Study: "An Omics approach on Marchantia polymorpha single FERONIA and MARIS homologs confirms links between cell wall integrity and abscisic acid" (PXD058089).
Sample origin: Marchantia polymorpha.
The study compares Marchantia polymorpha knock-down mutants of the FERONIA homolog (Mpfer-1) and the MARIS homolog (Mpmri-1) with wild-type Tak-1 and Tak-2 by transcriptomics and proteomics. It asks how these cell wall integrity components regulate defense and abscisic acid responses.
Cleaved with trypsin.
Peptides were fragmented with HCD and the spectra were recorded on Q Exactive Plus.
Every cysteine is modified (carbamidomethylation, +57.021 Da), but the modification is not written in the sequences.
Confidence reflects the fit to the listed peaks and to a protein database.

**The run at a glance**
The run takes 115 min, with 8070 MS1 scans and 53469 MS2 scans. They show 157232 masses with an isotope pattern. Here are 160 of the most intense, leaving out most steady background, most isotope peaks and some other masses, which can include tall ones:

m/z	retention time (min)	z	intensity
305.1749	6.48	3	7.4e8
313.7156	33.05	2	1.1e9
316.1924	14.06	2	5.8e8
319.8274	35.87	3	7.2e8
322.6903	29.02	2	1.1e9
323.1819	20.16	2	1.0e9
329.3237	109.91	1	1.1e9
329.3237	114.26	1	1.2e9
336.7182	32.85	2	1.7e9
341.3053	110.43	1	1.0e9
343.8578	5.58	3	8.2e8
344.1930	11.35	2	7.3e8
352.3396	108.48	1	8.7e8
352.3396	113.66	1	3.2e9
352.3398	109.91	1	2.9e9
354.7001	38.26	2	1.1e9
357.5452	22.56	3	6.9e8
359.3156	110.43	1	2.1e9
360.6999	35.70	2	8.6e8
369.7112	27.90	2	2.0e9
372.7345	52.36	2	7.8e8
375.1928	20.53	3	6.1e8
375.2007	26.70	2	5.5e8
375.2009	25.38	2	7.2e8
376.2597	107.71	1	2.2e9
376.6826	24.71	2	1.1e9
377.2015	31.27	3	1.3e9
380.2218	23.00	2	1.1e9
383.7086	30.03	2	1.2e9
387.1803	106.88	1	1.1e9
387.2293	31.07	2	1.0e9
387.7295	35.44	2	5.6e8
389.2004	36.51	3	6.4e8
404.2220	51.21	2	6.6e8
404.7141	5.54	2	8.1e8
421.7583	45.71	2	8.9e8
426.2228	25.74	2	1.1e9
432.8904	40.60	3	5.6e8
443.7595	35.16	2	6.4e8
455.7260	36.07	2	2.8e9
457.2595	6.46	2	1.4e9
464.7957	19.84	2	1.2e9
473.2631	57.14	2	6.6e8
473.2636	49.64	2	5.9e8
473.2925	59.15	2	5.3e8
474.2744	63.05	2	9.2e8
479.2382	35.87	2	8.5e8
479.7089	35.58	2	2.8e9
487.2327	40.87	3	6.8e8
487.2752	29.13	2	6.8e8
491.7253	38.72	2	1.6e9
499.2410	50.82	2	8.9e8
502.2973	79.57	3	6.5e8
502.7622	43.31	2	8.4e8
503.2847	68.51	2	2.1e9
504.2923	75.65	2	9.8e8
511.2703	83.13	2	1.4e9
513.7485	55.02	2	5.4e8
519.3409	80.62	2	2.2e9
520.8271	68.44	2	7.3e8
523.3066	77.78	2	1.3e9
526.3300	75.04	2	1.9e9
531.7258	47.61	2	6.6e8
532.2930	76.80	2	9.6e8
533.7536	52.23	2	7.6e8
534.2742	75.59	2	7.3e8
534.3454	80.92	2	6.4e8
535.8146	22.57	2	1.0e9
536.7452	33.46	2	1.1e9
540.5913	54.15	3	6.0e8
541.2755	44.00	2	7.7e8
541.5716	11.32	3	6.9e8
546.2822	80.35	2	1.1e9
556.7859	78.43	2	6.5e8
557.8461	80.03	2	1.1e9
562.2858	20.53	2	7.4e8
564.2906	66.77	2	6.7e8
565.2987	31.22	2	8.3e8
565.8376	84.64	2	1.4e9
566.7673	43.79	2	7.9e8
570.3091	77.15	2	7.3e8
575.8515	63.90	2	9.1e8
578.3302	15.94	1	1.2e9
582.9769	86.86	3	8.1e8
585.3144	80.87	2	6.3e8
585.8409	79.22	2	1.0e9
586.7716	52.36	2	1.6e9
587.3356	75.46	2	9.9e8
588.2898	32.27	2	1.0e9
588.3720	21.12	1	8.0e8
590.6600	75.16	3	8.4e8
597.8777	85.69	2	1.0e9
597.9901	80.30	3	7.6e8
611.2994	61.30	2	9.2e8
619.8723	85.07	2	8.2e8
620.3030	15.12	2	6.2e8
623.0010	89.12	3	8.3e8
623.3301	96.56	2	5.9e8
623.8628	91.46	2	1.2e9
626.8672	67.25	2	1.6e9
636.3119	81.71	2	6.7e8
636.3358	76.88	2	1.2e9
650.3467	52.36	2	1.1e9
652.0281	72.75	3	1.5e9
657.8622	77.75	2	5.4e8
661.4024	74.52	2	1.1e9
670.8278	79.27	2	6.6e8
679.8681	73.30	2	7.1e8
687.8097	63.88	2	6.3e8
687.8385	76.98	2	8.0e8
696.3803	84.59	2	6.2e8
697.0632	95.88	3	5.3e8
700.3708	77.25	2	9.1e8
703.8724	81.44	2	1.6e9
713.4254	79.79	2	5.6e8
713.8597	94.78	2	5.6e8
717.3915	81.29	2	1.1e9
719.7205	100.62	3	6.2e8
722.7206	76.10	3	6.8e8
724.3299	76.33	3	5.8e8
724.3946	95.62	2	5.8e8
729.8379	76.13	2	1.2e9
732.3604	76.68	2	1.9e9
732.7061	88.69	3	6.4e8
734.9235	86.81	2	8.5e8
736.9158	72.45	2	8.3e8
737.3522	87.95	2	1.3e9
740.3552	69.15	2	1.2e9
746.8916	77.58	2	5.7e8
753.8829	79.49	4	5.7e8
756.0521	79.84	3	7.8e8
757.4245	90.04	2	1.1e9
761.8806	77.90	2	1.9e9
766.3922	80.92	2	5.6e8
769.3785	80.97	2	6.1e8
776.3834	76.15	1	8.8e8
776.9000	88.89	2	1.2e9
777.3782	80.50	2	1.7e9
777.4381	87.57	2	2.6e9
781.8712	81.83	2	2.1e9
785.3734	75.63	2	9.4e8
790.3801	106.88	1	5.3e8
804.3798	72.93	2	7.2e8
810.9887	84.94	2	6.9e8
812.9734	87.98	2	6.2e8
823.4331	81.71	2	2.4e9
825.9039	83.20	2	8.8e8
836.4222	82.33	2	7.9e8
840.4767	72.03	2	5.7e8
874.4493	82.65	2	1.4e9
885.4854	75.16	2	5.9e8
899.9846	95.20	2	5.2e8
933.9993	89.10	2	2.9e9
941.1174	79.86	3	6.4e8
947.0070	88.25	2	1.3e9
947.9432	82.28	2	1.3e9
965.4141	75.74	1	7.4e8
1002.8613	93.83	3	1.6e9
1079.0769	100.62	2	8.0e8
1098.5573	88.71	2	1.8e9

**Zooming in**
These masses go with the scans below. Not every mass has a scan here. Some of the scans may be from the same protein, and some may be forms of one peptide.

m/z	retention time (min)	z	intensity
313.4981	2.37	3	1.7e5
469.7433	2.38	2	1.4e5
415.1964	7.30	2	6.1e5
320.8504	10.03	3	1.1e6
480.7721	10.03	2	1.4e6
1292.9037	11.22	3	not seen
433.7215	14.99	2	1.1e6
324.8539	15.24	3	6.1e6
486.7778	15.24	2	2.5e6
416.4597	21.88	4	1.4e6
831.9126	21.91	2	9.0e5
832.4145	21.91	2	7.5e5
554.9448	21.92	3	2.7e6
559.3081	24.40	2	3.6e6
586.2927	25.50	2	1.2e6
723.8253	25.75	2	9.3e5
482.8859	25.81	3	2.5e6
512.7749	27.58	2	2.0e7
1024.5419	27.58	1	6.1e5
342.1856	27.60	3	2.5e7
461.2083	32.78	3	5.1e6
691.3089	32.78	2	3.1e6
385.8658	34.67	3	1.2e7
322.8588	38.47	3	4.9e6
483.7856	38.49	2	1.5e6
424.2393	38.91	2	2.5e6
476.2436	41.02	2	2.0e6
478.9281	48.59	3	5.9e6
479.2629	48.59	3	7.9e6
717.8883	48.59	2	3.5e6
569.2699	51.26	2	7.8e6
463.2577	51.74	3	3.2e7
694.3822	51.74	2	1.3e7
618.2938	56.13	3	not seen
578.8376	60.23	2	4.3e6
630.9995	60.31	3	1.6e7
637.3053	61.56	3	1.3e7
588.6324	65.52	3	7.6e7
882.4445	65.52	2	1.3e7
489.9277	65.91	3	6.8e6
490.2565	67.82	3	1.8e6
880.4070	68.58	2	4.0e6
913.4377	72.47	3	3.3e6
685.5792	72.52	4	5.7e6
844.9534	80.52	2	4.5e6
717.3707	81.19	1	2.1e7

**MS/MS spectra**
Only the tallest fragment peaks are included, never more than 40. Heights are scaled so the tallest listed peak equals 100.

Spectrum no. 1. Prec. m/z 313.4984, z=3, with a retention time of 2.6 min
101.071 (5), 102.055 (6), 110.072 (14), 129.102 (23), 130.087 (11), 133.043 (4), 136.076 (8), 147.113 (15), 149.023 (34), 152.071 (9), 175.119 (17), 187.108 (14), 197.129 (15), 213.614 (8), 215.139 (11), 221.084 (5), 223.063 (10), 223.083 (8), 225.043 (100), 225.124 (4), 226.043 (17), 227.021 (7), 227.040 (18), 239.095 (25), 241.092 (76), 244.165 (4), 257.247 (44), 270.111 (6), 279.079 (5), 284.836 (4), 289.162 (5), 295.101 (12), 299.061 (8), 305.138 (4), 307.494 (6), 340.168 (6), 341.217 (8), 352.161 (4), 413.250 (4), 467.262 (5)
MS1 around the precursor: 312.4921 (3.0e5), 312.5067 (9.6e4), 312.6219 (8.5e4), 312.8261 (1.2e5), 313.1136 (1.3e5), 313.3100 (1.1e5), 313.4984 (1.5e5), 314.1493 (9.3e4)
Matches: {"QLEAAHNR": 0.90}
Fragment annotation: 175.12 is y1, 110.07 is Imm-H, 213.61 is y3++, 102.06 is Imm-E, 340.17 is y6-H2O++, 307.49 is parent-H2O+++, 289.16 is y2, 101.07 is a1, 225.12 is b2-NH3

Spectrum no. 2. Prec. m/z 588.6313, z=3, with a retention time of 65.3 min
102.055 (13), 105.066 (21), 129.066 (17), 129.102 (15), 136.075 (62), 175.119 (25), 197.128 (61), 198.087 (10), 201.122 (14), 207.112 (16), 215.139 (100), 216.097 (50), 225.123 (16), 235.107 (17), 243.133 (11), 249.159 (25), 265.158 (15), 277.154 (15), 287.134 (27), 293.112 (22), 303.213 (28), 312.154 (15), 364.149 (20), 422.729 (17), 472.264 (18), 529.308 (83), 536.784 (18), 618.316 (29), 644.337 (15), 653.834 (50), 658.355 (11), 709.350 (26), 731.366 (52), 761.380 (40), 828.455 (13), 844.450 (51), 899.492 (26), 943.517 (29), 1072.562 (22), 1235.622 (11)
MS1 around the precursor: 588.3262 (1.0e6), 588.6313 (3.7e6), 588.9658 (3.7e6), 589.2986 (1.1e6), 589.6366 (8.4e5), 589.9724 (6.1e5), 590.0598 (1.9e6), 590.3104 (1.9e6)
Matches: {"EISQAYEVLSDPEKR": 0.99}
Fragment annotation: 215.14 is a2, 529.31 is y4, 136.08 is Imm-Y, 731.37 is y6, 844.45 is y7, 216.10 is int SQ, 653.83 is y11++, 761.38 is y13++, 618.32 is y10++, 943.52 is y8, 303.21 is y2, 287.13 is int SQA, 709.35 is y12-NH3++, 175.12 is y1, 293.11 is int YE, 1072.56 is y9, 364.15 is int AYE, 472.26 is y8++, 536.78 is y9++, 235.11 is int AY, 422.73 is y7++, 207.11 is int AY-CO, 225.12 is b2-H2O, 265.16 is y4++, 644.34 is y5, 312.15 is b3-H2O, 201.12 is int IS, 102.06 is a1, 243.13 is b2, 1235.62 is y10, 198.09 is int SQ-H2O

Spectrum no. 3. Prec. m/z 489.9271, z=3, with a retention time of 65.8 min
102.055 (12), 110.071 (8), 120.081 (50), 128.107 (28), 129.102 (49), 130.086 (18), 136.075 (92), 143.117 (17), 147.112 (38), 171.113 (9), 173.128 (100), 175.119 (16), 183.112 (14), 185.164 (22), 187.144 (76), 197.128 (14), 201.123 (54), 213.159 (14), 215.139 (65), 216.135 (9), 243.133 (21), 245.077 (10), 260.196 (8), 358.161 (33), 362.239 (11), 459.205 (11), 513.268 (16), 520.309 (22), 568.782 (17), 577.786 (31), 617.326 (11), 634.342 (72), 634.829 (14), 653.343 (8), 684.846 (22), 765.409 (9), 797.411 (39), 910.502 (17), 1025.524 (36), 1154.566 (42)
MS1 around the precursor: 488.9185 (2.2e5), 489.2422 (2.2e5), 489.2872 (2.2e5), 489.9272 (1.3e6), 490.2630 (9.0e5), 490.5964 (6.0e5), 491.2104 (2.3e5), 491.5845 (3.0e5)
Matches: {"VTLEDLYNGTSKK": 0.99}
Fragment annotation: 173.13 is a2, 136.08 is Imm-Y, 187.14 is int TL-CO, 215.14 is int TL, 201.12 is b2, 129.10 is y1-H2O, 1154.57 is y10, 797.41 is y7, 147.11 is y1, 1025.52 is y9, 358.16 is int LED, 577.79 is y10++, 684.85 is y12++, 520.31 is y5, 243.13 is int LE, 130.09 is y1-NH3, 568.78 is y10-H2O++, 910.50 is y8, 513.27 is y9++, 197.13 is int TL-H2O, 183.11 is b2-H2O, 102.06 is Imm-E, 362.24 is y3, 617.33 is y6-NH3, 459.21 is int TLED, 245.08 is int ED, 216.14 is int SK, 653.34 is b6-H2O

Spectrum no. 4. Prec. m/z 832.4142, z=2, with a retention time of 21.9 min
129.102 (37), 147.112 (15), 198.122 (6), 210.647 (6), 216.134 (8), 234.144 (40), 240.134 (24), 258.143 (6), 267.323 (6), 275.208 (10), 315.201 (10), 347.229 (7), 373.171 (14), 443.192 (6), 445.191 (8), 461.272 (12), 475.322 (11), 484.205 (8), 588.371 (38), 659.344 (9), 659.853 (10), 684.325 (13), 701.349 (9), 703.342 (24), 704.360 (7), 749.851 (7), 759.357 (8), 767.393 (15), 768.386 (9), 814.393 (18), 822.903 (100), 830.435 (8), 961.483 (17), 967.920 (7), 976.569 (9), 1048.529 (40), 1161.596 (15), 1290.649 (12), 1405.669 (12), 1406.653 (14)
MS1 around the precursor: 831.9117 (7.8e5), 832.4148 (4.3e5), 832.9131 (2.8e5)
Matches: {"EKDELSKENENLSK via the M+1 peak": 0.99}
Fragment annotation: 822.90 is parent-H2O++, 1048.53 is y9, 234.14 is y2, 129.10 is y1-H2O, 703.34 is y12++, 240.13 is b2-H2O, 961.48 is y8, 147.11 is y1, 1161.60 is y10, 767.39 is y13++, 373.17 is b3, 684.33 is b6-H2O, 1405.67 is y12, 461.27 is y4, 1290.65 is y11, 445.19 is int DELS, 830.44 is b7, 216.13 is y2-H2O, 484.21 is b4-H2O, 749.85 is b13-H2O++, 704.36 is y6, 347.23 is y3, 258.14 is b2

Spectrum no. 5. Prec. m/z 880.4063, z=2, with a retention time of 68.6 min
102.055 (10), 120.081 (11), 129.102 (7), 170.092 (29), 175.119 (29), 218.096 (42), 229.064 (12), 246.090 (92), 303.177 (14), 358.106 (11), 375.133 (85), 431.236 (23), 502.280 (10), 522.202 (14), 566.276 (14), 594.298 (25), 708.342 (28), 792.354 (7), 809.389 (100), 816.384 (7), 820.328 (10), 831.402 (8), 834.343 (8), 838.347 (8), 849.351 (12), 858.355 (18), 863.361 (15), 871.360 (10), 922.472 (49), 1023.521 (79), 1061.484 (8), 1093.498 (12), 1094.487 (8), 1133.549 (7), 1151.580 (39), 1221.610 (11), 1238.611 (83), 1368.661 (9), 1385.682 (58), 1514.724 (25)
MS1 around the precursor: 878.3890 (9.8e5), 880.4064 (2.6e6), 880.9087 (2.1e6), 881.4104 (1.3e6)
Matches: {"NMEFSQTITNYQQR": 0.99}
Fragment annotation: 809.39 is y6, 246.09 is b2, 375.13 is b3, 1238.61 is y10, 1023.52 is y8, 1385.68 is y11, 922.47 is y7, 218.10 is a2, 1151.58 is y9, 175.12 is y1, 708.34 is y5, 1514.72 is y12, 594.30 is y4, 431.24 is y3, 522.20 is b4, 303.18 is y2, 229.06 is b2-NH3, 358.11 is b3-NH3, 120.08 is Imm-F, 102.06 is Imm-E, 820.33 is b7-H2O, 1368.66 is y11-NH3, 838.35 is b7

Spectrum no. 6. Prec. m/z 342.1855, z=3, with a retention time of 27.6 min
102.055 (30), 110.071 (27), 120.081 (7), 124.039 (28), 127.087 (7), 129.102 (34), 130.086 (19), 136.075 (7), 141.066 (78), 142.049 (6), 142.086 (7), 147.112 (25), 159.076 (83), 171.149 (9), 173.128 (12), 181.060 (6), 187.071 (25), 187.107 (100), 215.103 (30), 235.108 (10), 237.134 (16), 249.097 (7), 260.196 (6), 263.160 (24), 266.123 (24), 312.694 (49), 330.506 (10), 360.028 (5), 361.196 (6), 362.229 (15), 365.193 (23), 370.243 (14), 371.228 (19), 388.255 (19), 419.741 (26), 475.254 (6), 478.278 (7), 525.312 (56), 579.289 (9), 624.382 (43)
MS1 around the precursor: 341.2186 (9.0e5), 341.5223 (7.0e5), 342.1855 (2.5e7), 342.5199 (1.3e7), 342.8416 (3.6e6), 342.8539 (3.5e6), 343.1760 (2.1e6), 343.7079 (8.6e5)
Matches: {"GEDVVHQLK": 0.99}
Fragment annotation: 187.11 is int DV-CO, 159.08 is a2, 525.31 is y4, 312.69 is y5++, 624.38 is y5, 129.10 is y1-H2O, 102.06 is Imm-E, 215.10 is int DV, 110.07 is Imm-H, 419.74 is y7++, 187.07 is b2, 147.11 is y1, 263.16 is y4++, 266.12 is int HQ, 365.19 is int VHQ, 388.26 is y3, 371.23 is y3-NH3, 130.09 is y1-NH3, 237.13 is int VH, 362.23 is y6++, 370.24 is y3-H2O, 478.28 is int VHQL, 475.25 is y8-H2O++, 260.20 is y2

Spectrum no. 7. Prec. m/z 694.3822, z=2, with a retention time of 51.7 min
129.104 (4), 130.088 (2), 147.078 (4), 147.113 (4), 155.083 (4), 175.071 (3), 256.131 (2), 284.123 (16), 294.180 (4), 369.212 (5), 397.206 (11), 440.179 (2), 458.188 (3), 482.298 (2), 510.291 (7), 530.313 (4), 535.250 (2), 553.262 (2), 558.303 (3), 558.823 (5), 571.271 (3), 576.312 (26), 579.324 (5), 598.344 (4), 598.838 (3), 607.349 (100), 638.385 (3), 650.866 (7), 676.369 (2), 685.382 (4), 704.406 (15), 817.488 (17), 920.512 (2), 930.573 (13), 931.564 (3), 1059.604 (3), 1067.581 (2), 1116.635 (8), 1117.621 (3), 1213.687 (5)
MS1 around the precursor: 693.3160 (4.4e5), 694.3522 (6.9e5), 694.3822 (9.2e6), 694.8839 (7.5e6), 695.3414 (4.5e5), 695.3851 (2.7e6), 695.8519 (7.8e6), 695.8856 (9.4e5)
Matches: {"SSPGEIIKPGQFK": 0.99}
Fragment annotation: 607.35 is y11++, 576.31 is y5, 817.49 is y7, 284.12 is int PGE, 704.41 is y6, 930.57 is y8, 397.21 is int PGEI, 1116.64 is y10, 510.29 is int PGEII, 650.87 is y12++, 1213.69 is y11, 558.82 is y10++, 147.11 is y1, 294.18 is y2, 147.08 is a2, 598.34 is y11-H2O++, 685.38 is parent-H2O++, 530.31 is y9++, 638.39 is int PGEIIK, 175.07 is b2, 598.84 is y11-NH3++, 458.19 is b5, 571.27 is b6, 130.09 is y1-NH3, 553.26 is b6-H2O, 440.18 is b5-H2O

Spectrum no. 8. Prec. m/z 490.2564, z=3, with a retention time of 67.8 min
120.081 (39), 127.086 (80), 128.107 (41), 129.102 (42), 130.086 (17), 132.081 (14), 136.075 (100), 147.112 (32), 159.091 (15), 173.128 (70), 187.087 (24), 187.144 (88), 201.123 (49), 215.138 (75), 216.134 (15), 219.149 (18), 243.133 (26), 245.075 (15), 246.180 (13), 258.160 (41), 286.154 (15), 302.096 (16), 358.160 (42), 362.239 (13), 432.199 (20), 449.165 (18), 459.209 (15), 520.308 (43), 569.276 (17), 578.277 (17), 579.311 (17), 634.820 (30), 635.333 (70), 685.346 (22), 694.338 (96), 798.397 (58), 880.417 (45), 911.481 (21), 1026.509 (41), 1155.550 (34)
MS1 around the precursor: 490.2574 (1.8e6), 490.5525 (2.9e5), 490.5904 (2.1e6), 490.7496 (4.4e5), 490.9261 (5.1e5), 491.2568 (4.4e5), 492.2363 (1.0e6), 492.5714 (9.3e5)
Relative to scan 3, this peptide measures about 0.99 Da heavier. The peaks in common include that scan's b2, y1, y3 and y5. Moved by the same mass, divided by the ion's charge: that scan's y7 to 798.40, y8 to 911.48, y9 to 1026.51, y10 to 1155.55, y10++ to 578.28.
Matches: {"VTLEDLYN(+0.98)GTSKK": 0.99}
Fragment annotation: 136.08 is Imm-Y, 187.14 is int TL-CO, 215.14 is int TL, 635.33 is y6, 173.13 is a2, 798.40 is y7, 201.12 is b2, 520.31 is y5, 129.10 is y1-H2O, 358.16 is int LED, 1026.51 is y9, 1155.55 is y10, 147.11 is y1, 634.82 is y11++, 243.13 is int LE, 685.35 is y12++, 911.48 is y8, 130.09 is y1-NH3, 569.28 is y10-H2O++, 578.28 is y10++, 459.21 is int TLED, 245.08 is int ED, 216.13 is int SK, 362.24 is y3

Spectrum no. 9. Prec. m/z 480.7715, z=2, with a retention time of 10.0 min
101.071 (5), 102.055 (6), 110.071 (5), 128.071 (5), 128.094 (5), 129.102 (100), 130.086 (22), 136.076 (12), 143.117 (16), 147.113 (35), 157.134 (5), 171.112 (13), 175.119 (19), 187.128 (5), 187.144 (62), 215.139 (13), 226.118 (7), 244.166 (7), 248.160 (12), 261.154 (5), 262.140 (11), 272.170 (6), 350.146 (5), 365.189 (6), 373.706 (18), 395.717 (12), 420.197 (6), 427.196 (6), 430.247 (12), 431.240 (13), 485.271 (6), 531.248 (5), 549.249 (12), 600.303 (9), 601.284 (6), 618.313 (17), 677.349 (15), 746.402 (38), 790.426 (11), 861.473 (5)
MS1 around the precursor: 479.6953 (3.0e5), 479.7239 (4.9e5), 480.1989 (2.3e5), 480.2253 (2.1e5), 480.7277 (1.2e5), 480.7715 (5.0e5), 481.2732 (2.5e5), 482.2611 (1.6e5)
Matches: {"TLKQEVDK": 0.99}
Fragment annotation: 129.10 is y1-H2O, 187.14 is a2, 746.40 is y6, 147.11 is y1, 130.09 is y1-NH3, 373.71 is y6++, 618.31 is y5, 215.14 is b2, 430.25 is y7++, 262.14 is y2, 600.30 is y5-H2O, 102.06 is Imm-E, 601.28 is y5-NH3, 485.27 is int KQEV, 365.19 is y6-NH3++, 101.07 is Imm-Q

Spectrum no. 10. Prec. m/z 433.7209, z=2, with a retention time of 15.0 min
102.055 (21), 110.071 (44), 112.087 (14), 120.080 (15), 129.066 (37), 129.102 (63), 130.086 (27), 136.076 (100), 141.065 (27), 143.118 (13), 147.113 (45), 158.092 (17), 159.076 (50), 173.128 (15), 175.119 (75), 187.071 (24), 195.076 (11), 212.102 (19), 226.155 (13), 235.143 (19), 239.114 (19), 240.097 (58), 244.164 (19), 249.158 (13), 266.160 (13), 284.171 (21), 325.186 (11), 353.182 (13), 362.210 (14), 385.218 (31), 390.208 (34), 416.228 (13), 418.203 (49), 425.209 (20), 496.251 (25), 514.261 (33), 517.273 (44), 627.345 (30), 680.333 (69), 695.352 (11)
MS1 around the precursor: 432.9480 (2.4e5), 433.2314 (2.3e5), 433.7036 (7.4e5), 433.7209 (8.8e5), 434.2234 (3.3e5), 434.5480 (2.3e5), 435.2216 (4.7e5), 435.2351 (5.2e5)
Matches: {"(-17.03)-QQLETHK": 0.90}
Fragment annotation: 129.10 is y1-H2O, 240.10 is b2, 147.11 is y1, 110.07 is Imm-H, 514.26 is y4, 385.22 is y3, 627.35 is y5, 130.09 is y1-NH3, 496.25 is y4-H2O, 284.17 is y2, 102.06 is Imm-E, 425.21 is parent-NH3++, 212.10 is a2, 353.18 is b3, 266.16 is y2-H2O, 325.19 is a3

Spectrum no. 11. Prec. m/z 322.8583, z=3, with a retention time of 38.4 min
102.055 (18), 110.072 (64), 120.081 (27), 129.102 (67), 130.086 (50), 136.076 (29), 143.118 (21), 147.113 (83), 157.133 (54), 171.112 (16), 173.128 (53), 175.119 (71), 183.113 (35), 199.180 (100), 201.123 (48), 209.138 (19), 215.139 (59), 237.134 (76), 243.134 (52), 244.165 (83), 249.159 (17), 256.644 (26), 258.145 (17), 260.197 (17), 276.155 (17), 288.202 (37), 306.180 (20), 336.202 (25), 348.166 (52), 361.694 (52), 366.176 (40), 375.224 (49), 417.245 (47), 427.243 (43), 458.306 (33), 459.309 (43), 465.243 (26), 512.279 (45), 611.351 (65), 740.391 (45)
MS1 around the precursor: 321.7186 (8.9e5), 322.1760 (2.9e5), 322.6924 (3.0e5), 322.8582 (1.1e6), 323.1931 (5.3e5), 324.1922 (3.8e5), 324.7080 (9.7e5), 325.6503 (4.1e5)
Matches: {"LLEVHVEK": 0.99}
Fragment annotation: 199.18 is a2, 147.11 is y1, 129.10 is y1-H2O, 611.35 is y5, 110.07 is Imm-H, 348.17 is int EVH-H2O, 361.69 is y6-H2O++, 130.09 is y1-NH3, 375.22 is y3, 512.28 is y4, 740.39 is y6, 427.24 is y7++, 366.18 is int EVH, 256.64 is y4++, 465.24 is int EVHV, 336.20 is int VHV, 306.18 is y5++, 102.06 is Imm-E, 276.16 is y2, 258.15 is y2-H2O

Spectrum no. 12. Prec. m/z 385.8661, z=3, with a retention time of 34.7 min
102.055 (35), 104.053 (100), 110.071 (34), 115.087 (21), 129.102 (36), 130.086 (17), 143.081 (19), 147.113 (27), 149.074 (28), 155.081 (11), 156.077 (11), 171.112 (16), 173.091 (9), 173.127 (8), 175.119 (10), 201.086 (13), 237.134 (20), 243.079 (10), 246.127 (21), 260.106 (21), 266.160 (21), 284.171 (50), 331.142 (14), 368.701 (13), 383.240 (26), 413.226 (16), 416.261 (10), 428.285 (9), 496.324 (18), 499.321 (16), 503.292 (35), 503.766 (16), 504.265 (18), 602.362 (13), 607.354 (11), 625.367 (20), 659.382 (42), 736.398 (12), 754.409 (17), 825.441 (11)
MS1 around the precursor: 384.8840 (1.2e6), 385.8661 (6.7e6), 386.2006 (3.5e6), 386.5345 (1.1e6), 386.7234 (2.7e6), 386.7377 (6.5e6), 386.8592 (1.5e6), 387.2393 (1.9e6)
Matches: {"MQAAEELVHK": 0.99}
Fragment annotation: 104.05 is Imm-M, 284.17 is y2, 129.10 is y1-H2O, 102.06 is Imm-E, 110.07 is Imm-H, 147.11 is y1, 383.24 is y3, 260.11 is b2, 115.09 is int AA-CO, 266.16 is y2-H2O, 237.13 is int VH, 625.37 is y5, 143.08 is int AA, 496.32 is y4, 504.27 is y9-NH3++, 754.41 is y6, 130.09 is y1-NH3, 413.23 is y7++, 503.77 is y9-H2O++, 331.14 is b3, 368.70 is y6-H2O++, 201.09 is int AE, 736.40 is y6-H2O, 825.44 is y7, 607.35 is y5-H2O, 243.08 is b2-NH3, 173.09 is int AE-CO

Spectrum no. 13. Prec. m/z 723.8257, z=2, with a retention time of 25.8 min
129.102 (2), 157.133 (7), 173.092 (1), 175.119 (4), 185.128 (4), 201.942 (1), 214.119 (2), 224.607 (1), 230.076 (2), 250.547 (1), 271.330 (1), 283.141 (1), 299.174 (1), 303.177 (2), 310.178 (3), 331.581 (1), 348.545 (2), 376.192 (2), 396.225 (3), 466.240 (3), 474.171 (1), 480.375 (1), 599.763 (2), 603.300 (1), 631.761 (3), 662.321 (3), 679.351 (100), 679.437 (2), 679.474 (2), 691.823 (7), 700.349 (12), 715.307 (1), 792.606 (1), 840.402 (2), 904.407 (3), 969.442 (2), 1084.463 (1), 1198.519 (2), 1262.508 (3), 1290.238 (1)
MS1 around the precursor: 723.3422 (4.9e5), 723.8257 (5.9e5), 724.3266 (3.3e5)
Matches: {"AINDEGM(+15.99)PHYQR": 0.99}
Fragment annotation: 700.35 is y5, 157.13 is a2, 691.82 is parent-CH4SO++, 175.12 is y1, 185.13 is b2, 466.24 is y3, 631.76 is y10++, 904.41 is y7, 1262.51 is y10, 599.76 is y10-CH4SO++, 1198.52 is y10-CH4SO, 303.18 is y2, 715.31 is parent-NH3++, 603.30 is y4, 299.17 is b3

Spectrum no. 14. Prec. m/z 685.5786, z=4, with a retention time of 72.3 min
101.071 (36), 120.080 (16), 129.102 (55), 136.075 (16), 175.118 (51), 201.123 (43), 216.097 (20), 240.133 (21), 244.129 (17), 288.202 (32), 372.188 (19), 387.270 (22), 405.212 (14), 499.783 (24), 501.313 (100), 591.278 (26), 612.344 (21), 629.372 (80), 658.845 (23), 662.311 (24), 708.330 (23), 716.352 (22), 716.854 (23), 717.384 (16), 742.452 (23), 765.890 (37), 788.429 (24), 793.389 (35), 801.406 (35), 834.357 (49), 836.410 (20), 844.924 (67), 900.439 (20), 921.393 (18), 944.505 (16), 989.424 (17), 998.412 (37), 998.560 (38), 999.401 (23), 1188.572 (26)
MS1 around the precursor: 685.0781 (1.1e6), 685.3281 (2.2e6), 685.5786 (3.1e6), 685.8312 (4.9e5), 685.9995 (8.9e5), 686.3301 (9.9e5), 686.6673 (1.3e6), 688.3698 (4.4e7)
Matches: {"KEFGEAGDSQSAVDKDESDLQNVIR via the M+2 peak": 0.99}
Fragment annotation: 501.31 is y4, 629.37 is y5, 844.92 is y15++, 175.12 is y1, 834.36 is b8, 765.89 is y13++, 998.41 is b19++, 101.07 is Imm-Q, 801.41 is y14++, 288.20 is y2, 591.28 is b5, 1188.57 is y10, 662.31 is b6, 658.85 is y11++, 742.45 is y6, 716.85 is y12++ 13C, 387.27 is y3, 716.35 is y12++, 240.13 is b2-H2O, 612.34 is y5-NH3, 836.41 is y15-NH3++, 216.10 is int SQ, 900.44 is y16-NH3++, 921.39 is b9, 244.13 is int DK, 989.42 is b19-H2O++, 120.08 is Imm-F, 944.51 is y8, 405.21 is b3

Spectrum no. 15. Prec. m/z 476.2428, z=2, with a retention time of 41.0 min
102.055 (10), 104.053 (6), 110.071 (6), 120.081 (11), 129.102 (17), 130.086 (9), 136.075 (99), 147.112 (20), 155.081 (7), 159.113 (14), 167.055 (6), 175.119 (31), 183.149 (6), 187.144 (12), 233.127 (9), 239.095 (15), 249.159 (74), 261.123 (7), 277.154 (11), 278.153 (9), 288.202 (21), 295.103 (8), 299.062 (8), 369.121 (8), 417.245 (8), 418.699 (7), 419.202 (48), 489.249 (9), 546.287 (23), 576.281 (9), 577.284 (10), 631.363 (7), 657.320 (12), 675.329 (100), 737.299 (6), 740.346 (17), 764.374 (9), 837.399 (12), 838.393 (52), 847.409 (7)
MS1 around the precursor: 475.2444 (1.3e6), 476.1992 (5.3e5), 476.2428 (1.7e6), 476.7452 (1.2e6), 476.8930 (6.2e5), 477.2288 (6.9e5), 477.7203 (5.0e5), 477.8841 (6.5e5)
Matches: {"LYEEELR": 0.75, "LYEEEIR": 0.20}
Leucine and isoleucine cannot be told apart here.
Fragment annotation, assuming the first: 675.33 is y5, 136.08 is Imm-Y, 249.16 is a2, 838.39 is y6, 175.12 is y1, 546.29 is y4, 288.20 is y2, 657.32 is y5-H2O, 277.15 is b2, 102.06 is Imm-E, 417.25 is y3

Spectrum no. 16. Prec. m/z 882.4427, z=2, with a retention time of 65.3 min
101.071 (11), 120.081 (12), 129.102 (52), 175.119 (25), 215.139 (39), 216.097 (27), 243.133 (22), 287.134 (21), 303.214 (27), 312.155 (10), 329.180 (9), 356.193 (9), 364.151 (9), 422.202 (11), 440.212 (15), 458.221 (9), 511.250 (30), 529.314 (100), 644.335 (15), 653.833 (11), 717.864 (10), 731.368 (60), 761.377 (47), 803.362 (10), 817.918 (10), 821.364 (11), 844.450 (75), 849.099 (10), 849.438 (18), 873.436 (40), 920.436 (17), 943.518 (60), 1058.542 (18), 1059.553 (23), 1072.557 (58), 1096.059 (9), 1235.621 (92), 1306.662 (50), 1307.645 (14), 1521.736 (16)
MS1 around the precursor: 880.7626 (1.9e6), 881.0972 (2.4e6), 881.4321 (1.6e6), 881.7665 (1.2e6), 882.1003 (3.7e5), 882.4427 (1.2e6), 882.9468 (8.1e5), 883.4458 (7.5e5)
Same neutral mass as scan 2, in a different charge state and at about the same time. The peaks in common include scan 2's y5, y6, y7, y8, y9, y10, y11++ and y13++.
Matches: {"EISQAYEVLSDPEKR": 0.99}
Fragment annotation: 529.31 is y4, 1235.62 is y10, 844.45 is y7, 731.37 is y6, 943.52 is y8, 1072.56 is y9, 1306.66 is y11, 761.38 is y13++, 873.44 is parent-H2O++, 215.14 is a2, 511.25 is b5-H2O, 303.21 is y2, 216.10 is int SQ, 175.12 is y1, 243.13 is b2, 287.13 is int SQA, 920.44 is b8, 1521.74 is y13, 440.21 is b4-H2O, 644.34 is y5, 821.36 is b7, 101.07 is Imm-Q, 653.83 is y11++, 717.86 is y12++, 803.36 is b7-H2O, 312.16 is b3-H2O, 817.92 is y14++, 458.22 is b4, 329.18 is int ISQ, 364.15 is int AYE

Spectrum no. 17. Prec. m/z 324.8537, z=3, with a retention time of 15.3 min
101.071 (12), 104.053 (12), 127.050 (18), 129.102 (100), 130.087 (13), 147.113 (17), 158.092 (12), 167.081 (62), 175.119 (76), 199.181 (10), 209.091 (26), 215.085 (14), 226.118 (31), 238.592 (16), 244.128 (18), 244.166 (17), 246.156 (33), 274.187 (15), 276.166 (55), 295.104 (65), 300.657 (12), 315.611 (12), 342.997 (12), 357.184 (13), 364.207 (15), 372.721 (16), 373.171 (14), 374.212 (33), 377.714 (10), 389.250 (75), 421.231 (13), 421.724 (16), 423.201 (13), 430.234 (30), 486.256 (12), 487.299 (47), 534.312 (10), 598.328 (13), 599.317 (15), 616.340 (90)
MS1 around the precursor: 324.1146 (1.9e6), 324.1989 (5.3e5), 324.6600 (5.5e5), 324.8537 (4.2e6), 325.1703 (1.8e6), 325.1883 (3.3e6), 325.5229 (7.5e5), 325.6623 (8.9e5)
Matches: {"LDKEIQAR": 0.99}
Fragment annotation: 616.34 is y5, 175.12 is y1, 487.30 is y4, 246.16 is y2, 374.21 is y3, 430.23 is y7++, 372.72 is y6++, 421.72 is y7-NH3++, 599.32 is y5-NH3, 373.17 is int DKE, 357.18 is y3-NH3, 421.23 is y7-H2O++, 598.33 is y5-H2O, 158.09 is y1-NH3, 486.26 is b4, 101.07 is Imm-Q

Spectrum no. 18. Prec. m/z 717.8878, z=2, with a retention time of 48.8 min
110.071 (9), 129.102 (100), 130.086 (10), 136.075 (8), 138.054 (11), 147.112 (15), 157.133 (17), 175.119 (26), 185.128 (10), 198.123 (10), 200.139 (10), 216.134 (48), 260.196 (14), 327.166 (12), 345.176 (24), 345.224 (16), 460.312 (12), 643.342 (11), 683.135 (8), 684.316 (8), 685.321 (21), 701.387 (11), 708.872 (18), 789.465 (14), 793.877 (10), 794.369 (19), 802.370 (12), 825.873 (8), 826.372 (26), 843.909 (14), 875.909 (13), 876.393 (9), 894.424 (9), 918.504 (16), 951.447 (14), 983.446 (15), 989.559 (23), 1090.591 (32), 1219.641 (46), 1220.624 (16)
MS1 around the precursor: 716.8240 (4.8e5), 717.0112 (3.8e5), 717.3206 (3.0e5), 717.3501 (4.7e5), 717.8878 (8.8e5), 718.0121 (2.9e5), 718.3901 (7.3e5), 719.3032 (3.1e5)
Matches: {"SKETAETEVSLLK": 0.99}
Fragment annotation: 129.10 is y1-H2O, 216.13 is b2, 1219.64 is y11, 1090.59 is y10, 345.18 is b3, 918.50 is y8, 147.11 is y1, 260.20 is y2, 789.47 is y7, 327.17 is b3-H2O, 460.31 is y4, 130.09 is y1-NH3, 198.12 is b2-H2O, 876.39 is b8

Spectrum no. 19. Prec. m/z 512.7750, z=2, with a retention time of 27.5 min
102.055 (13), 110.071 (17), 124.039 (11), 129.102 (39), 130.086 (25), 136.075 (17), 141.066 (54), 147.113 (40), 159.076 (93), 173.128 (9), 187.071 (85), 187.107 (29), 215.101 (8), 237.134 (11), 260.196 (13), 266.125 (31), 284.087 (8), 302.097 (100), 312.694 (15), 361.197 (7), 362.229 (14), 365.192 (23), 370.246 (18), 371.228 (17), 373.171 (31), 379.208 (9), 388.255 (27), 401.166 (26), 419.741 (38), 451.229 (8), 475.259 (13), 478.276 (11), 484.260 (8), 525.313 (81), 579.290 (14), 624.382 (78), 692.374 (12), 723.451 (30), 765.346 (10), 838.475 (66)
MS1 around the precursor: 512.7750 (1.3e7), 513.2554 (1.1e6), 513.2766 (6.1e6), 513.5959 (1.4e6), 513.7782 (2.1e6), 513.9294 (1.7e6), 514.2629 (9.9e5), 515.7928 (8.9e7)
The same neutral mass as scan 6, in a different charge state and at about the same time. The peaks in common include that scan's y1, y2, y3, y4, y5, y5++, y6++ and y7++.
Matches: {"GEDVVHQLK": 0.99}
Fragment annotation: 302.10 is b3, 159.08 is a2, 187.07 is b2, 525.31 is y4, 624.38 is y5, 838.48 is y7, 147.11 is y1, 129.10 is y1-H2O, 419.74 is y7++, 373.17 is a4, 266.13 is int HQ, 723.45 is y6, 187.11 is int DV-CO, 388.26 is y3, 401.17 is b4, 130.09 is y1-NH3, 365.19 is int VHQ, 370.25 is y3-H2O, 110.07 is Imm-H, 371.23 is y3-NH3, 312.69 is y5++, 362.23 is y6++, 260.20 is y2, 102.06 is Imm-E, 475.26 is y8-H2O++, 478.28 is int VHQL, 237.13 is int VH, 765.35 is b7, 379.21 is int HQL, 451.23 is int DVVH, 215.10 is int DV, 284.09 is b3-H2O, 484.26 is y8++

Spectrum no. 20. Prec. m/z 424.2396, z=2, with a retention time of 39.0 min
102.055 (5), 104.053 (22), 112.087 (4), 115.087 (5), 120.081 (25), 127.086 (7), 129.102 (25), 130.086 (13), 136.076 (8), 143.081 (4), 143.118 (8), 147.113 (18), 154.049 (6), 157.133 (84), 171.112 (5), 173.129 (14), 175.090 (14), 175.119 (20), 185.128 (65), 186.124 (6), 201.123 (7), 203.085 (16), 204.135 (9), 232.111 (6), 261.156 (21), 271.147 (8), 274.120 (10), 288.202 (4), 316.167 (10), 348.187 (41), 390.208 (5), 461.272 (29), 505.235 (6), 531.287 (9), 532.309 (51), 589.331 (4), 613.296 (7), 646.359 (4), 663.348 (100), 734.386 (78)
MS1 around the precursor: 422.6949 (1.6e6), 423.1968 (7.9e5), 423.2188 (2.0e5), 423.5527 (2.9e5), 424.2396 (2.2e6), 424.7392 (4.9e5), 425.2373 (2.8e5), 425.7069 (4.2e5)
Matches: {"IAMALSGGK": 0.99}
Fragment annotation: 663.35 is y7, 157.13 is a2, 734.39 is y8, 185.13 is b2, 532.31 is y6, 348.19 is y4, 461.27 is y5, 129.10 is y1-H2O, 104.05 is Imm-M, 261.16 is y3, 147.11 is y1, 203.09 is int AM, 175.09 is int AM-CO, 173.13 is int LS-CO, 130.09 is y1-NH3, 274.12 is int AMA, 316.17 is b3, 204.14 is y2, 201.12 is int LS, 186.12 is y2-H2O

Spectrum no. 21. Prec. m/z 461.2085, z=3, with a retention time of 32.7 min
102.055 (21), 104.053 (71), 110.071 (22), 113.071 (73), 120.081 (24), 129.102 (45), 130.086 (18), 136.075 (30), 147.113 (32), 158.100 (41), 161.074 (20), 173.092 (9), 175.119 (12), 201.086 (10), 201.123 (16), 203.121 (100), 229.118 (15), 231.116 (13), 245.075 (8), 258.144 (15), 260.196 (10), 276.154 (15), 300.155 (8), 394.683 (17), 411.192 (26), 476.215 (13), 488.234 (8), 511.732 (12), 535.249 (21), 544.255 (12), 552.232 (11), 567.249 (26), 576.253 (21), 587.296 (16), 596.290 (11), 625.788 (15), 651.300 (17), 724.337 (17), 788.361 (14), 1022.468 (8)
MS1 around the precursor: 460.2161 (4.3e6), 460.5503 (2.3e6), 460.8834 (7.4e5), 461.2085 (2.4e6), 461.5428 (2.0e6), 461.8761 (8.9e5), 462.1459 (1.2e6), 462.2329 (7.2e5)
Matches: {"MVEAYHVM(+15.99)EEK": 0.99}
Fragment annotation: 203.12 is a2, 104.05 is Imm-M, 129.10 is y1-H2O, 147.11 is y1, 136.08 is Imm-Y, 567.25 is y9-H2O++, 110.07 is Imm-H, 102.06 is Imm-E, 576.25 is y9++, 130.09 is y1-NH3, 651.30 is y5, 394.68 is y6++, 201.12 is int VE-CO, 276.15 is y2, 625.79 is y10++, 229.12 is int VE, 258.14 is y2-H2O, 788.36 is y6, 231.12 is b2, 476.22 is y7++, 511.73 is y8++, 544.26 is y9-CH4SO++, 552.23 is y4, 201.09 is int EA, 173.09 is int EA-CO, 300.16 is int VEA, 488.23 is y4-CH4SO, 1022.47 is y8

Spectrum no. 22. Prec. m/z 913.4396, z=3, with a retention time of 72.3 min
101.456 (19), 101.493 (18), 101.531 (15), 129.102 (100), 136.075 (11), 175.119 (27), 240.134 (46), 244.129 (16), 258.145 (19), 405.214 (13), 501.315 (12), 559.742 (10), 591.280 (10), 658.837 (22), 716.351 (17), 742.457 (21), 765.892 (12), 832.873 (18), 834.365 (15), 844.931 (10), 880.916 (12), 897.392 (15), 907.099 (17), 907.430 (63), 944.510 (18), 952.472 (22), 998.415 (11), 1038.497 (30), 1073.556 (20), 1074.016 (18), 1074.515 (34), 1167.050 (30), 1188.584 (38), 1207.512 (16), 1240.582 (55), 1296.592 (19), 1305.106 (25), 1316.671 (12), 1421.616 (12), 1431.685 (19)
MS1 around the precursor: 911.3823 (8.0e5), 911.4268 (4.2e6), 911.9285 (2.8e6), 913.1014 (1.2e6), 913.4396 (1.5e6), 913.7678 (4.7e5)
Matches: {"KEFGEAGDSQSAVDKDESDLQNVIR via the M+1 peak": 0.99}
Fragment annotation: 907.43 is parent-NH3+++, 1240.58 is y23++, 240.13 is b2-H2O, 1188.58 is y10, 1074.52 is y20++ 13C, 1167.05 is y22++, 1038.50 is y19++, 175.12 is y1, 1305.11 is y24++, 658.84 is y11++, 952.47 is y17++, 742.46 is y6, 1073.56 is y9, 1431.69 is y12, 258.15 is b2, 1296.59 is y24-NH3++, 832.87 is b16++, 944.51 is y8, 1074.02 is y20++, 907.10 is parent-H2O+++, 716.35 is y12++, 1207.51 is b12, 244.13 is int DK, 834.37 is b8, 897.39 is b17++, 405.21 is b3, 1316.67 is y11, 765.89 is y13++, 501.32 is y4, 1421.62 is b14, 998.42 is b19++, 591.28 is b5, 844.93 is y15++, 559.74 is b11-H2O++

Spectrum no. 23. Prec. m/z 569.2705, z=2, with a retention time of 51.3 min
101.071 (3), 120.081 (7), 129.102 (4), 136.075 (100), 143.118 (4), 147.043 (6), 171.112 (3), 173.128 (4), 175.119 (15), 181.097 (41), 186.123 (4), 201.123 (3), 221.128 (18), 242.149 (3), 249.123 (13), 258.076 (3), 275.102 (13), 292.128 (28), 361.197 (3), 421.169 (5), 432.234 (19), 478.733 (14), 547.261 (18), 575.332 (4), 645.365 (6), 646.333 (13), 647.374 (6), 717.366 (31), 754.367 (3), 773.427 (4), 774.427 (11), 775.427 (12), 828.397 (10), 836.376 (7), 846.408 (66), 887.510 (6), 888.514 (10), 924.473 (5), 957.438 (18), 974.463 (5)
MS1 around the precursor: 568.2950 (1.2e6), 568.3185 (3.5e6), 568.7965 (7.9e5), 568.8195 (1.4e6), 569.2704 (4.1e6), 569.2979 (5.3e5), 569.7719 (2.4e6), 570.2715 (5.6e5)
Matches: {"YQEAVDAWR": 0.99}
Fragment annotation: 136.08 is Imm-Y, 846.41 is y7, 717.37 is y6, 292.13 is b2, 432.23 is y3, 547.26 is y4, 957.44 is y8-NH3, 175.12 is y1, 478.73 is y8-H2O++, 275.10 is b2-NH3, 646.33 is y5, 828.40 is y7-H2O, 974.46 is y8, 421.17 is b3, 143.12 is int AV-CO, 171.11 is int AV, 101.07 is Imm-Q, 361.20 is y2

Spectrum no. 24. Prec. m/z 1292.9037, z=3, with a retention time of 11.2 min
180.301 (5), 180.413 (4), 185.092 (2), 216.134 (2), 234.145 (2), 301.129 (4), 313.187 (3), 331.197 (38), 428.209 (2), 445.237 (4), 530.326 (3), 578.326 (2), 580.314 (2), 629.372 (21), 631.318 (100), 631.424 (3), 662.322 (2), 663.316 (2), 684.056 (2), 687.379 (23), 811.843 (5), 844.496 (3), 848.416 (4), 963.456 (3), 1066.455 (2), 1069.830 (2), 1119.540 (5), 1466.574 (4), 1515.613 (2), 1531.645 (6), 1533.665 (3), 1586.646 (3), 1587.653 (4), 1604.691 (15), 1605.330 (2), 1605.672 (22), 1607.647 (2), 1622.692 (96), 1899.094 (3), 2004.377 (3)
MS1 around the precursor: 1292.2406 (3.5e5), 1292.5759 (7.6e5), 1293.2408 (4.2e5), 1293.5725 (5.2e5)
Matches: no reliable match

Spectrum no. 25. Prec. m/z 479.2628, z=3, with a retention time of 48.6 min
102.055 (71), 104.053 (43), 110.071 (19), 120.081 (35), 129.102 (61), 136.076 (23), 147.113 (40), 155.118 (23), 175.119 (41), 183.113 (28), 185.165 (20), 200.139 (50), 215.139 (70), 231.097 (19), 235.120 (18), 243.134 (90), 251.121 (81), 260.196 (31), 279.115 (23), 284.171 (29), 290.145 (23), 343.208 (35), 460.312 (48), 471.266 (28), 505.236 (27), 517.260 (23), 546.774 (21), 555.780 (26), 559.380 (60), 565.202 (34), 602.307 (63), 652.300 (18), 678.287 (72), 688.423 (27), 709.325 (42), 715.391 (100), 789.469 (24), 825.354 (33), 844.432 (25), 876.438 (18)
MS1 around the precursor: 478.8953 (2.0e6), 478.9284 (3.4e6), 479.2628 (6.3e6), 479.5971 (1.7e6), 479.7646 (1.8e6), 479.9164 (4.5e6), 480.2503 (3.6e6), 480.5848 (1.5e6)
Matches: {"SKETAETEVSLLK via the M+1 peak": 0.99}
Fragment annotation: 102.06 is Imm-E, 129.10 is y1-H2O, 559.38 is y5, 460.31 is y4, 147.11 is y1, 260.20 is y2, 688.42 is y6, 789.47 is y7, 517.26 is b5

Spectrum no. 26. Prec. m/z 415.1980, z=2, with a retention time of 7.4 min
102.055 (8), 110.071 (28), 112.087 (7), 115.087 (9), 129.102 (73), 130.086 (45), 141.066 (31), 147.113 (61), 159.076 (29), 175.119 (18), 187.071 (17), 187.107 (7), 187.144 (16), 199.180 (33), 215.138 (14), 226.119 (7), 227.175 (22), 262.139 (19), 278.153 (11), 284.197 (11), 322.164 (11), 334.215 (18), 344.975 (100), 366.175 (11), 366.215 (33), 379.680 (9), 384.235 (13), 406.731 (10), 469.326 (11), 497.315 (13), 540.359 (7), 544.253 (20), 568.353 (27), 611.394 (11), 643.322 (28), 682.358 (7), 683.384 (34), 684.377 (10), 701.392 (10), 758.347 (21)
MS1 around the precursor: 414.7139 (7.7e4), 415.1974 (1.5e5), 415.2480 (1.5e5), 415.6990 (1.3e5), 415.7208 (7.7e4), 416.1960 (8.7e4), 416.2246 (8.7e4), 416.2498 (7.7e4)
Matches: {"ADVEHMK": 0.98}
Fragment annotation: 129.10 is y1-H2O, 147.11 is y1, 130.09 is y1-NH3, 159.08 is a2, 643.32 is y5, 110.07 is Imm-H, 758.35 is y6, 544.25 is y4, 187.07 is b2, 278.15 is y2, 366.18 is int VEH, 322.16 is y5++, 379.68 is y6++, 102.06 is Imm-E

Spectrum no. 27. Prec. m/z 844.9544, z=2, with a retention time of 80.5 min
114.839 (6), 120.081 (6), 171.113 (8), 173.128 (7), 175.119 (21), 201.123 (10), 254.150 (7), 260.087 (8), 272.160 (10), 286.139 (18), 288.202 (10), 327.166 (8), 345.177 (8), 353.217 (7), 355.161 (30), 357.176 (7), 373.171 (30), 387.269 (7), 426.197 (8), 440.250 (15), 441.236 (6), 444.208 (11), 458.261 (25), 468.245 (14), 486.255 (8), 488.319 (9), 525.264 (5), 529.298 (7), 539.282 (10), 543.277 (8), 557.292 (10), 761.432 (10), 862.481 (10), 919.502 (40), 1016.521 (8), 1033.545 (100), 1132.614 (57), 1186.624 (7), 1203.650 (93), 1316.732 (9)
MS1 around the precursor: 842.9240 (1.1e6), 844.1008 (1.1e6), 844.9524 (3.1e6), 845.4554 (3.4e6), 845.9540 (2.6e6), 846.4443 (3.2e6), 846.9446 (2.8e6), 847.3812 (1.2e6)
Matches: {"LGDSIAVNGTCLTVIR": 0.99}
Fragment annotation: 1033.55 is y9, 1203.65 is y11, 1132.61 is y10, 919.50 is y8, 373.17 is b4, 355.16 is b4-H2O, 458.26 is a5, 175.12 is y1, 286.14 is b3, 468.25 is b5-H2O, 761.43 is y6, 862.48 is y7, 557.29 is b6, 288.20 is y2, 272.16 is int SIA, 539.28 is b6-H2O, 201.12 is int SI, 488.32 is y4, 1316.73 is y12, 171.11 is b2, 345.18 is a4, 1016.52 is y9-NH3, 486.26 is b5, 260.09 is int GDS, 254.15 is int SIA-H2O, 529.30 is a6, 173.13 is int SI-CO, 1186.62 is y11-NH3, 387.27 is y3

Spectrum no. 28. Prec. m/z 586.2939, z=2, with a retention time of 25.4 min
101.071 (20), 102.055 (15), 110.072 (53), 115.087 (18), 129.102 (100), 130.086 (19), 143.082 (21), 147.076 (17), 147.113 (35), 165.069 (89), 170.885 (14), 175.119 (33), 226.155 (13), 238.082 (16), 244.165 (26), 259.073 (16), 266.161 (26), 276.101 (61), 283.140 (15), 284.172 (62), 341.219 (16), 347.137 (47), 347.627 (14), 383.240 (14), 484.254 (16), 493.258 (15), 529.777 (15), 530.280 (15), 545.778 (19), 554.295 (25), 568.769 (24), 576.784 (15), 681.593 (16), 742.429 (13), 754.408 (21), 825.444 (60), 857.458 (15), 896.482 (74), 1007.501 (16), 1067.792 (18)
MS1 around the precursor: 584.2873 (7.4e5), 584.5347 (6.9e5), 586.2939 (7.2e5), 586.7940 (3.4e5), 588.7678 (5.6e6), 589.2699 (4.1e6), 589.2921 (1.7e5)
Relative to scan 12, the neutral mass is about 16.00 Da heavier. Shared peaks include scan 12's y1, y2, y3, y6 and y7. Moved by the same mass: that scan's b2 to 276.10, b3 to 347.14.
Matches: {"M(+15.99)QAAEELVHK": 0.99}
Fragment annotation: 129.10 is y1-H2O, 896.48 is y8, 284.17 is y2, 276.10 is b2, 825.44 is y7, 110.07 is Imm-H, 347.14 is b3, 147.11 is y1, 266.16 is y2-H2O, 554.30 is parent-CH4SO++, 143.08 is int AA, 754.41 is y6, 101.07 is Imm-Q, 130.09 is y1-NH3, 115.09 is int AA-CO, 259.07 is b2-NH3, 283.14 is b3-CH4SO, 102.06 is Imm-E, 383.24 is y3

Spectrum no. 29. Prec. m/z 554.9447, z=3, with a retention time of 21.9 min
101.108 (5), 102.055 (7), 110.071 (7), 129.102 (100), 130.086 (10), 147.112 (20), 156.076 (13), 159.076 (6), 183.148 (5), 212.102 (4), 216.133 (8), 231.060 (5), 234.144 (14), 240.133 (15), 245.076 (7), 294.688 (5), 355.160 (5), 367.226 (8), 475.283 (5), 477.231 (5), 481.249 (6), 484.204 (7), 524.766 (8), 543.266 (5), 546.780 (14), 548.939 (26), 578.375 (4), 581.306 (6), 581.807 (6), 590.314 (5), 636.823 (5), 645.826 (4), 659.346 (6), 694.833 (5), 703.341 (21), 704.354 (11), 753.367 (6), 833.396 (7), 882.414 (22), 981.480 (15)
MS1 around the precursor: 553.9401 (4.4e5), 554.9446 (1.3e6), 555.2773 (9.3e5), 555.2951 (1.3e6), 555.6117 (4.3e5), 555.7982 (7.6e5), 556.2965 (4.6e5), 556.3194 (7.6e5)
Matches: {"EKDELSKENENLSK": 0.99}
Fragment annotation: 129.10 is y1-H2O, 548.94 is parent-H2O+++, 703.34 is y12++, 147.11 is y1, 240.13 is b2-H2O, 234.14 is y2, 704.35 is y6, 130.09 is y1-NH3, 524.77 is y9++, 216.13 is y2-H2O, 833.40 is y7, 102.06 is a1, 245.08 is int DE, 484.20 is b4-H2O, 481.25 is y8++, 581.81 is y10++ 13C, 581.31 is y10++, 590.31 is y5, 636.82 is y11-H2O++, 355.16 is b3-H2O, 694.83 is y12-NH3++, 101.11 is Imm-K, 645.83 is y11++

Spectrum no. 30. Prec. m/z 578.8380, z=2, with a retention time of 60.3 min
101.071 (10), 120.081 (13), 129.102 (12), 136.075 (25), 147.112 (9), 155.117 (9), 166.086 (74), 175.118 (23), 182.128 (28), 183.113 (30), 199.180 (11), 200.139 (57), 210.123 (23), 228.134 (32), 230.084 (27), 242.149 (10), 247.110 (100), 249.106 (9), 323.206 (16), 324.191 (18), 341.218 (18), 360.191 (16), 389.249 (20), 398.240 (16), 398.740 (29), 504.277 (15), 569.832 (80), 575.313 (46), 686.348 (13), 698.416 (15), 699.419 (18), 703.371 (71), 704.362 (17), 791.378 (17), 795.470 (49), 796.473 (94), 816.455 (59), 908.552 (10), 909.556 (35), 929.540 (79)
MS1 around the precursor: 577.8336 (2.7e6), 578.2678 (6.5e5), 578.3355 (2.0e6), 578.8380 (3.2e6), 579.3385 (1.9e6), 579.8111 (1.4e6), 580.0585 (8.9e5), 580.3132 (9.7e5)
Matches: {"QVLLQADTIR": 0.99}
Fragment annotation: 569.83 is parent-H2O++, 929.54 is y8, 703.37 is y6, 816.46 is y7, 200.14 is a2, 575.31 is y5, 228.13 is b2, 210.12 is b2-H2O, 175.12 is y1, 389.25 is y3, 324.19 is b3-NH3, 341.22 is b3, 323.21 is b3-H2O, 504.28 is y4, 686.35 is y6-NH3, 242.15 is int LQ, 101.07 is a1

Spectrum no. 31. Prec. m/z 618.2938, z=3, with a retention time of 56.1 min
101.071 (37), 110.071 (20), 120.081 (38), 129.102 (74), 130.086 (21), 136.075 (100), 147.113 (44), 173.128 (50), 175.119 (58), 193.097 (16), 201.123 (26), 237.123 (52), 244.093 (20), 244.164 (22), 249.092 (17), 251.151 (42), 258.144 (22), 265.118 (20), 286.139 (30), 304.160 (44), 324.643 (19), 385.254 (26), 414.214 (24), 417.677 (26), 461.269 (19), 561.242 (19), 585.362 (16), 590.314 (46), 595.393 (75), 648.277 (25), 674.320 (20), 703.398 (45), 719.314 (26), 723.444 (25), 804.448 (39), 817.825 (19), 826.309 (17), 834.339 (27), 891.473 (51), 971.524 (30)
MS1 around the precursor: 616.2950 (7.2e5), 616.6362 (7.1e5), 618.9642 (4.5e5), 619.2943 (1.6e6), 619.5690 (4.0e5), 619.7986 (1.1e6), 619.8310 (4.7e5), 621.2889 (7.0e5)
Matches: {"LHYSM(+15.99)ADQSTLENSIK": 0.99}
Fragment annotation: 136.08 is Imm-Y, 129.10 is y1-H2O, 891.47 is y8, 173.13 is int SI-CO, 590.31 is y5, 703.40 is y6, 147.11 is y1, 251.15 is b2, 804.45 is y7, 101.07 is Imm-Q, 834.34 is b7, 201.12 is int SI, 417.68 is b7++, 719.31 is b6, 648.28 is b5, 414.21 is b3, 130.09 is y1-NH3, 244.09 is int DQ, 110.07 is Imm-H, 324.64 is b5++, 461.27 is y4

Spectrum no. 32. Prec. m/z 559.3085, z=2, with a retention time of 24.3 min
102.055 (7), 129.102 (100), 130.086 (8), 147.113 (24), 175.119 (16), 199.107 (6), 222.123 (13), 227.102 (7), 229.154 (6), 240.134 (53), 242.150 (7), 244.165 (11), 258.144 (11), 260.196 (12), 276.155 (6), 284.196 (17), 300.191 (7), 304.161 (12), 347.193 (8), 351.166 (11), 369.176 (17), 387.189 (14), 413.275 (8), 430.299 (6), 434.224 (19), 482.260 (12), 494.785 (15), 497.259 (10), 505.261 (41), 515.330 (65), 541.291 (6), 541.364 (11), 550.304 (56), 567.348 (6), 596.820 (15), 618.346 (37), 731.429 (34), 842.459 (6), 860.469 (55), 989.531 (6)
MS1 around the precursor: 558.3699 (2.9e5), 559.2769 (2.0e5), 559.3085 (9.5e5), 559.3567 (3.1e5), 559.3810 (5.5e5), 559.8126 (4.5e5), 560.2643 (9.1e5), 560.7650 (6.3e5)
Matches: {"EKELLASAEK": 0.99}
Fragment annotation: 129.10 is y1-H2O, 550.30 is parent-H2O++, 860.47 is y8, 240.13 is b2-H2O, 505.26 is y5, 618.35 is y6, 731.43 is y7, 147.11 is y1, 434.22 is y4, 369.18 is b3-H2O, 494.79 is y9++, 387.19 is b3, 482.26 is b4-H2O, 258.14 is b2, 130.09 is y1-NH3, 347.19 is y3, 102.06 is a1, 842.46 is b8, 276.16 is y2

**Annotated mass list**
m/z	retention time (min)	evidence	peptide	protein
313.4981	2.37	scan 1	QLEAAHNR	Uncharacterized protein (A0A2R6X1T4)
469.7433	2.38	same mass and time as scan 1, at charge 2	QLEAAHNR	Uncharacterized protein (A0A2R6X1T4)
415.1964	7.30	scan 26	ADVEHMK	Uncharacterized protein (A0A2R6X1T4)
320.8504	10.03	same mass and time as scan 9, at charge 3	TLKQEVDK	Uncharacterized protein (A0A2R6X1T4)
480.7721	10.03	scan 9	TLKQEVDK	Uncharacterized protein (A0A2R6X1T4)
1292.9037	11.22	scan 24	unknown	-
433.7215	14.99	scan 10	(-17.03)-QQLETHK	Uncharacterized protein (A0A2R6X1T4)
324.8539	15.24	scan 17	LDKEIQAR	Uncharacterized protein (A0A2R6X1T4)
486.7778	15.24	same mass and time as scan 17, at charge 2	LDKEIQAR	Uncharacterized protein (A0A2R6X1T4)
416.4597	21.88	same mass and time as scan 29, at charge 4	EKDELSKENENLSK	Uncharacterized protein (A0A2R6X1T4)
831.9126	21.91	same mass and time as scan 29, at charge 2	EKDELSKENENLSK	Uncharacterized protein (A0A2R6X1T4)
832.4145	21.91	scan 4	EKDELSKENENLSK via the M+1 peak	Uncharacterized protein (A0A2R6X1T4)
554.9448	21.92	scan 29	EKDELSKENENLSK	Uncharacterized protein (A0A2R6X1T4)
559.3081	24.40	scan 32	EKELLASAEK	Uncharacterized protein (A0A2R6X1T4)
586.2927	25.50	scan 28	M(+15.99)QAAEELVHK	Uncharacterized protein (A0A2R6X1T4)
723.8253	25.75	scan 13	AINDEGM(+15.99)PHYQR	Uncharacterized protein (A0AAF6BDF6)
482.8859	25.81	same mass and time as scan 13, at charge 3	AINDEGM(+15.99)PHYQR	Uncharacterized protein (A0AAF6BDF6)
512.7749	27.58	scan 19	GEDVVHQLK	Uncharacterized protein (A0AAF6BDF6)
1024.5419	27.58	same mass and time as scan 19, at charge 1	GEDVVHQLK	Uncharacterized protein (A0AAF6BDF6)
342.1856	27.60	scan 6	GEDVVHQLK	Uncharacterized protein (A0AAF6BDF6)
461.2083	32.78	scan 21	MVEAYHVM(+15.99)EEK	Uncharacterized protein (A0A2R6X1T4)
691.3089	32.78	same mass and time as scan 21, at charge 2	MVEAYHVM(+15.99)EEK	Uncharacterized protein (A0A2R6X1T4)
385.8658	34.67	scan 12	MQAAEELVHK	Uncharacterized protein (A0A2R6X1T4)
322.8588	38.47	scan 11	LLEVHVEK	Uncharacterized protein (A0AAF6BDF6)
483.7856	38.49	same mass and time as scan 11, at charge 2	LLEVHVEK	Uncharacterized protein (A0AAF6BDF6)
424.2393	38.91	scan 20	IAMALSGGK	Uncharacterized protein (A0A2R6X1T4)
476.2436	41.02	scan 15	LYEEELR (I or L uncertain)	Uncharacterized protein (A0A2R6X1T4)
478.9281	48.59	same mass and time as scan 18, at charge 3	SKETAETEVSLLK	Uncharacterized protein (A0A2R6X1T4)
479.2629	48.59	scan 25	SKETAETEVSLLK via the M+1 peak	Uncharacterized protein (A0A2R6X1T4)
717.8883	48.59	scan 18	SKETAETEVSLLK	Uncharacterized protein (A0A2R6X1T4)
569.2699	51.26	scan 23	YQEAVDAWR	Uncharacterized protein (A0A2R6X1T4)
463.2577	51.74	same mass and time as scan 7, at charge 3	SSPGEIIKPGQFK	Uncharacterized protein (A0AAF6BDF6)
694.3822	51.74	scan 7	SSPGEIIKPGQFK	Uncharacterized protein (A0AAF6BDF6)
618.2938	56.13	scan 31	LHYSM(+15.99)ADQSTLENSIK	Uncharacterized protein (A0A2R6X1T4)
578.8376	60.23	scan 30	QVLLQADTIR	Uncharacterized protein (A0A2R6X1T4)
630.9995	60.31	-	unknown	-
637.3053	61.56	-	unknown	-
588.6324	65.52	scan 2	EISQAYEVLSDPEKR	Uncharacterized protein (A0AAF6BDF6)
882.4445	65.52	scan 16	EISQAYEVLSDPEKR	Uncharacterized protein (A0AAF6BDF6)
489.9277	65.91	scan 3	VTLEDLYNGTSKK	Uncharacterized protein (A0AAF6BDF6)
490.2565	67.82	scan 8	VTLEDLYN(+0.98)GTSKK	Uncharacterized protein (A0AAF6BDF6)
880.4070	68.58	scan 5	NMEFSQTITNYQQR	Uncharacterized protein (A0A2R6X1T4)
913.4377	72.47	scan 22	KEFGEAGDSQSAVDKDESDLQNVIR via the M+1 peak	Uncharacterized protein (A0A2R6X1T4)
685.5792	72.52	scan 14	KEFGEAGDSQSAVDKDESDLQNVIR via the M+2 peak	Uncharacterized protein (A0A2R6X1T4)
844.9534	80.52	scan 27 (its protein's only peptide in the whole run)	LGDSIAVNGTCLTVIR	Riboflavin synthase (A0A176VIZ5) (rests on one peptide)
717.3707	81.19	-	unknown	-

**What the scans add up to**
- Scans 1, 4, 5, 9, 10, 12, 14, 15, 17, 18, 20, 21, 22, 23, 25, 26, 28, 29, 30, 31 and 32: 17 peptides of Uncharacterized protein (MARPO_0042s0082, A0A2R6X1T4). These scans cover residues 27-33, 318-325, 415-423, 460-486, 640-646, 750-763, 771-780, 791-800, 926-934, 991-998, 1001-1007, 1076-1083, 1098-1107, 1189-1213, 1218-1230 and 1456-1469 of its 2380 residues.
- Scans 2, 3, 6, 7, 8, 11, 13, 16 and 19: 6 peptides of Uncharacterized protein (Mp_5g00390, A0AAF6BDF6). These scans cover residues 53-67, 120-141, 223-230 and 305-329 of its 421 residues.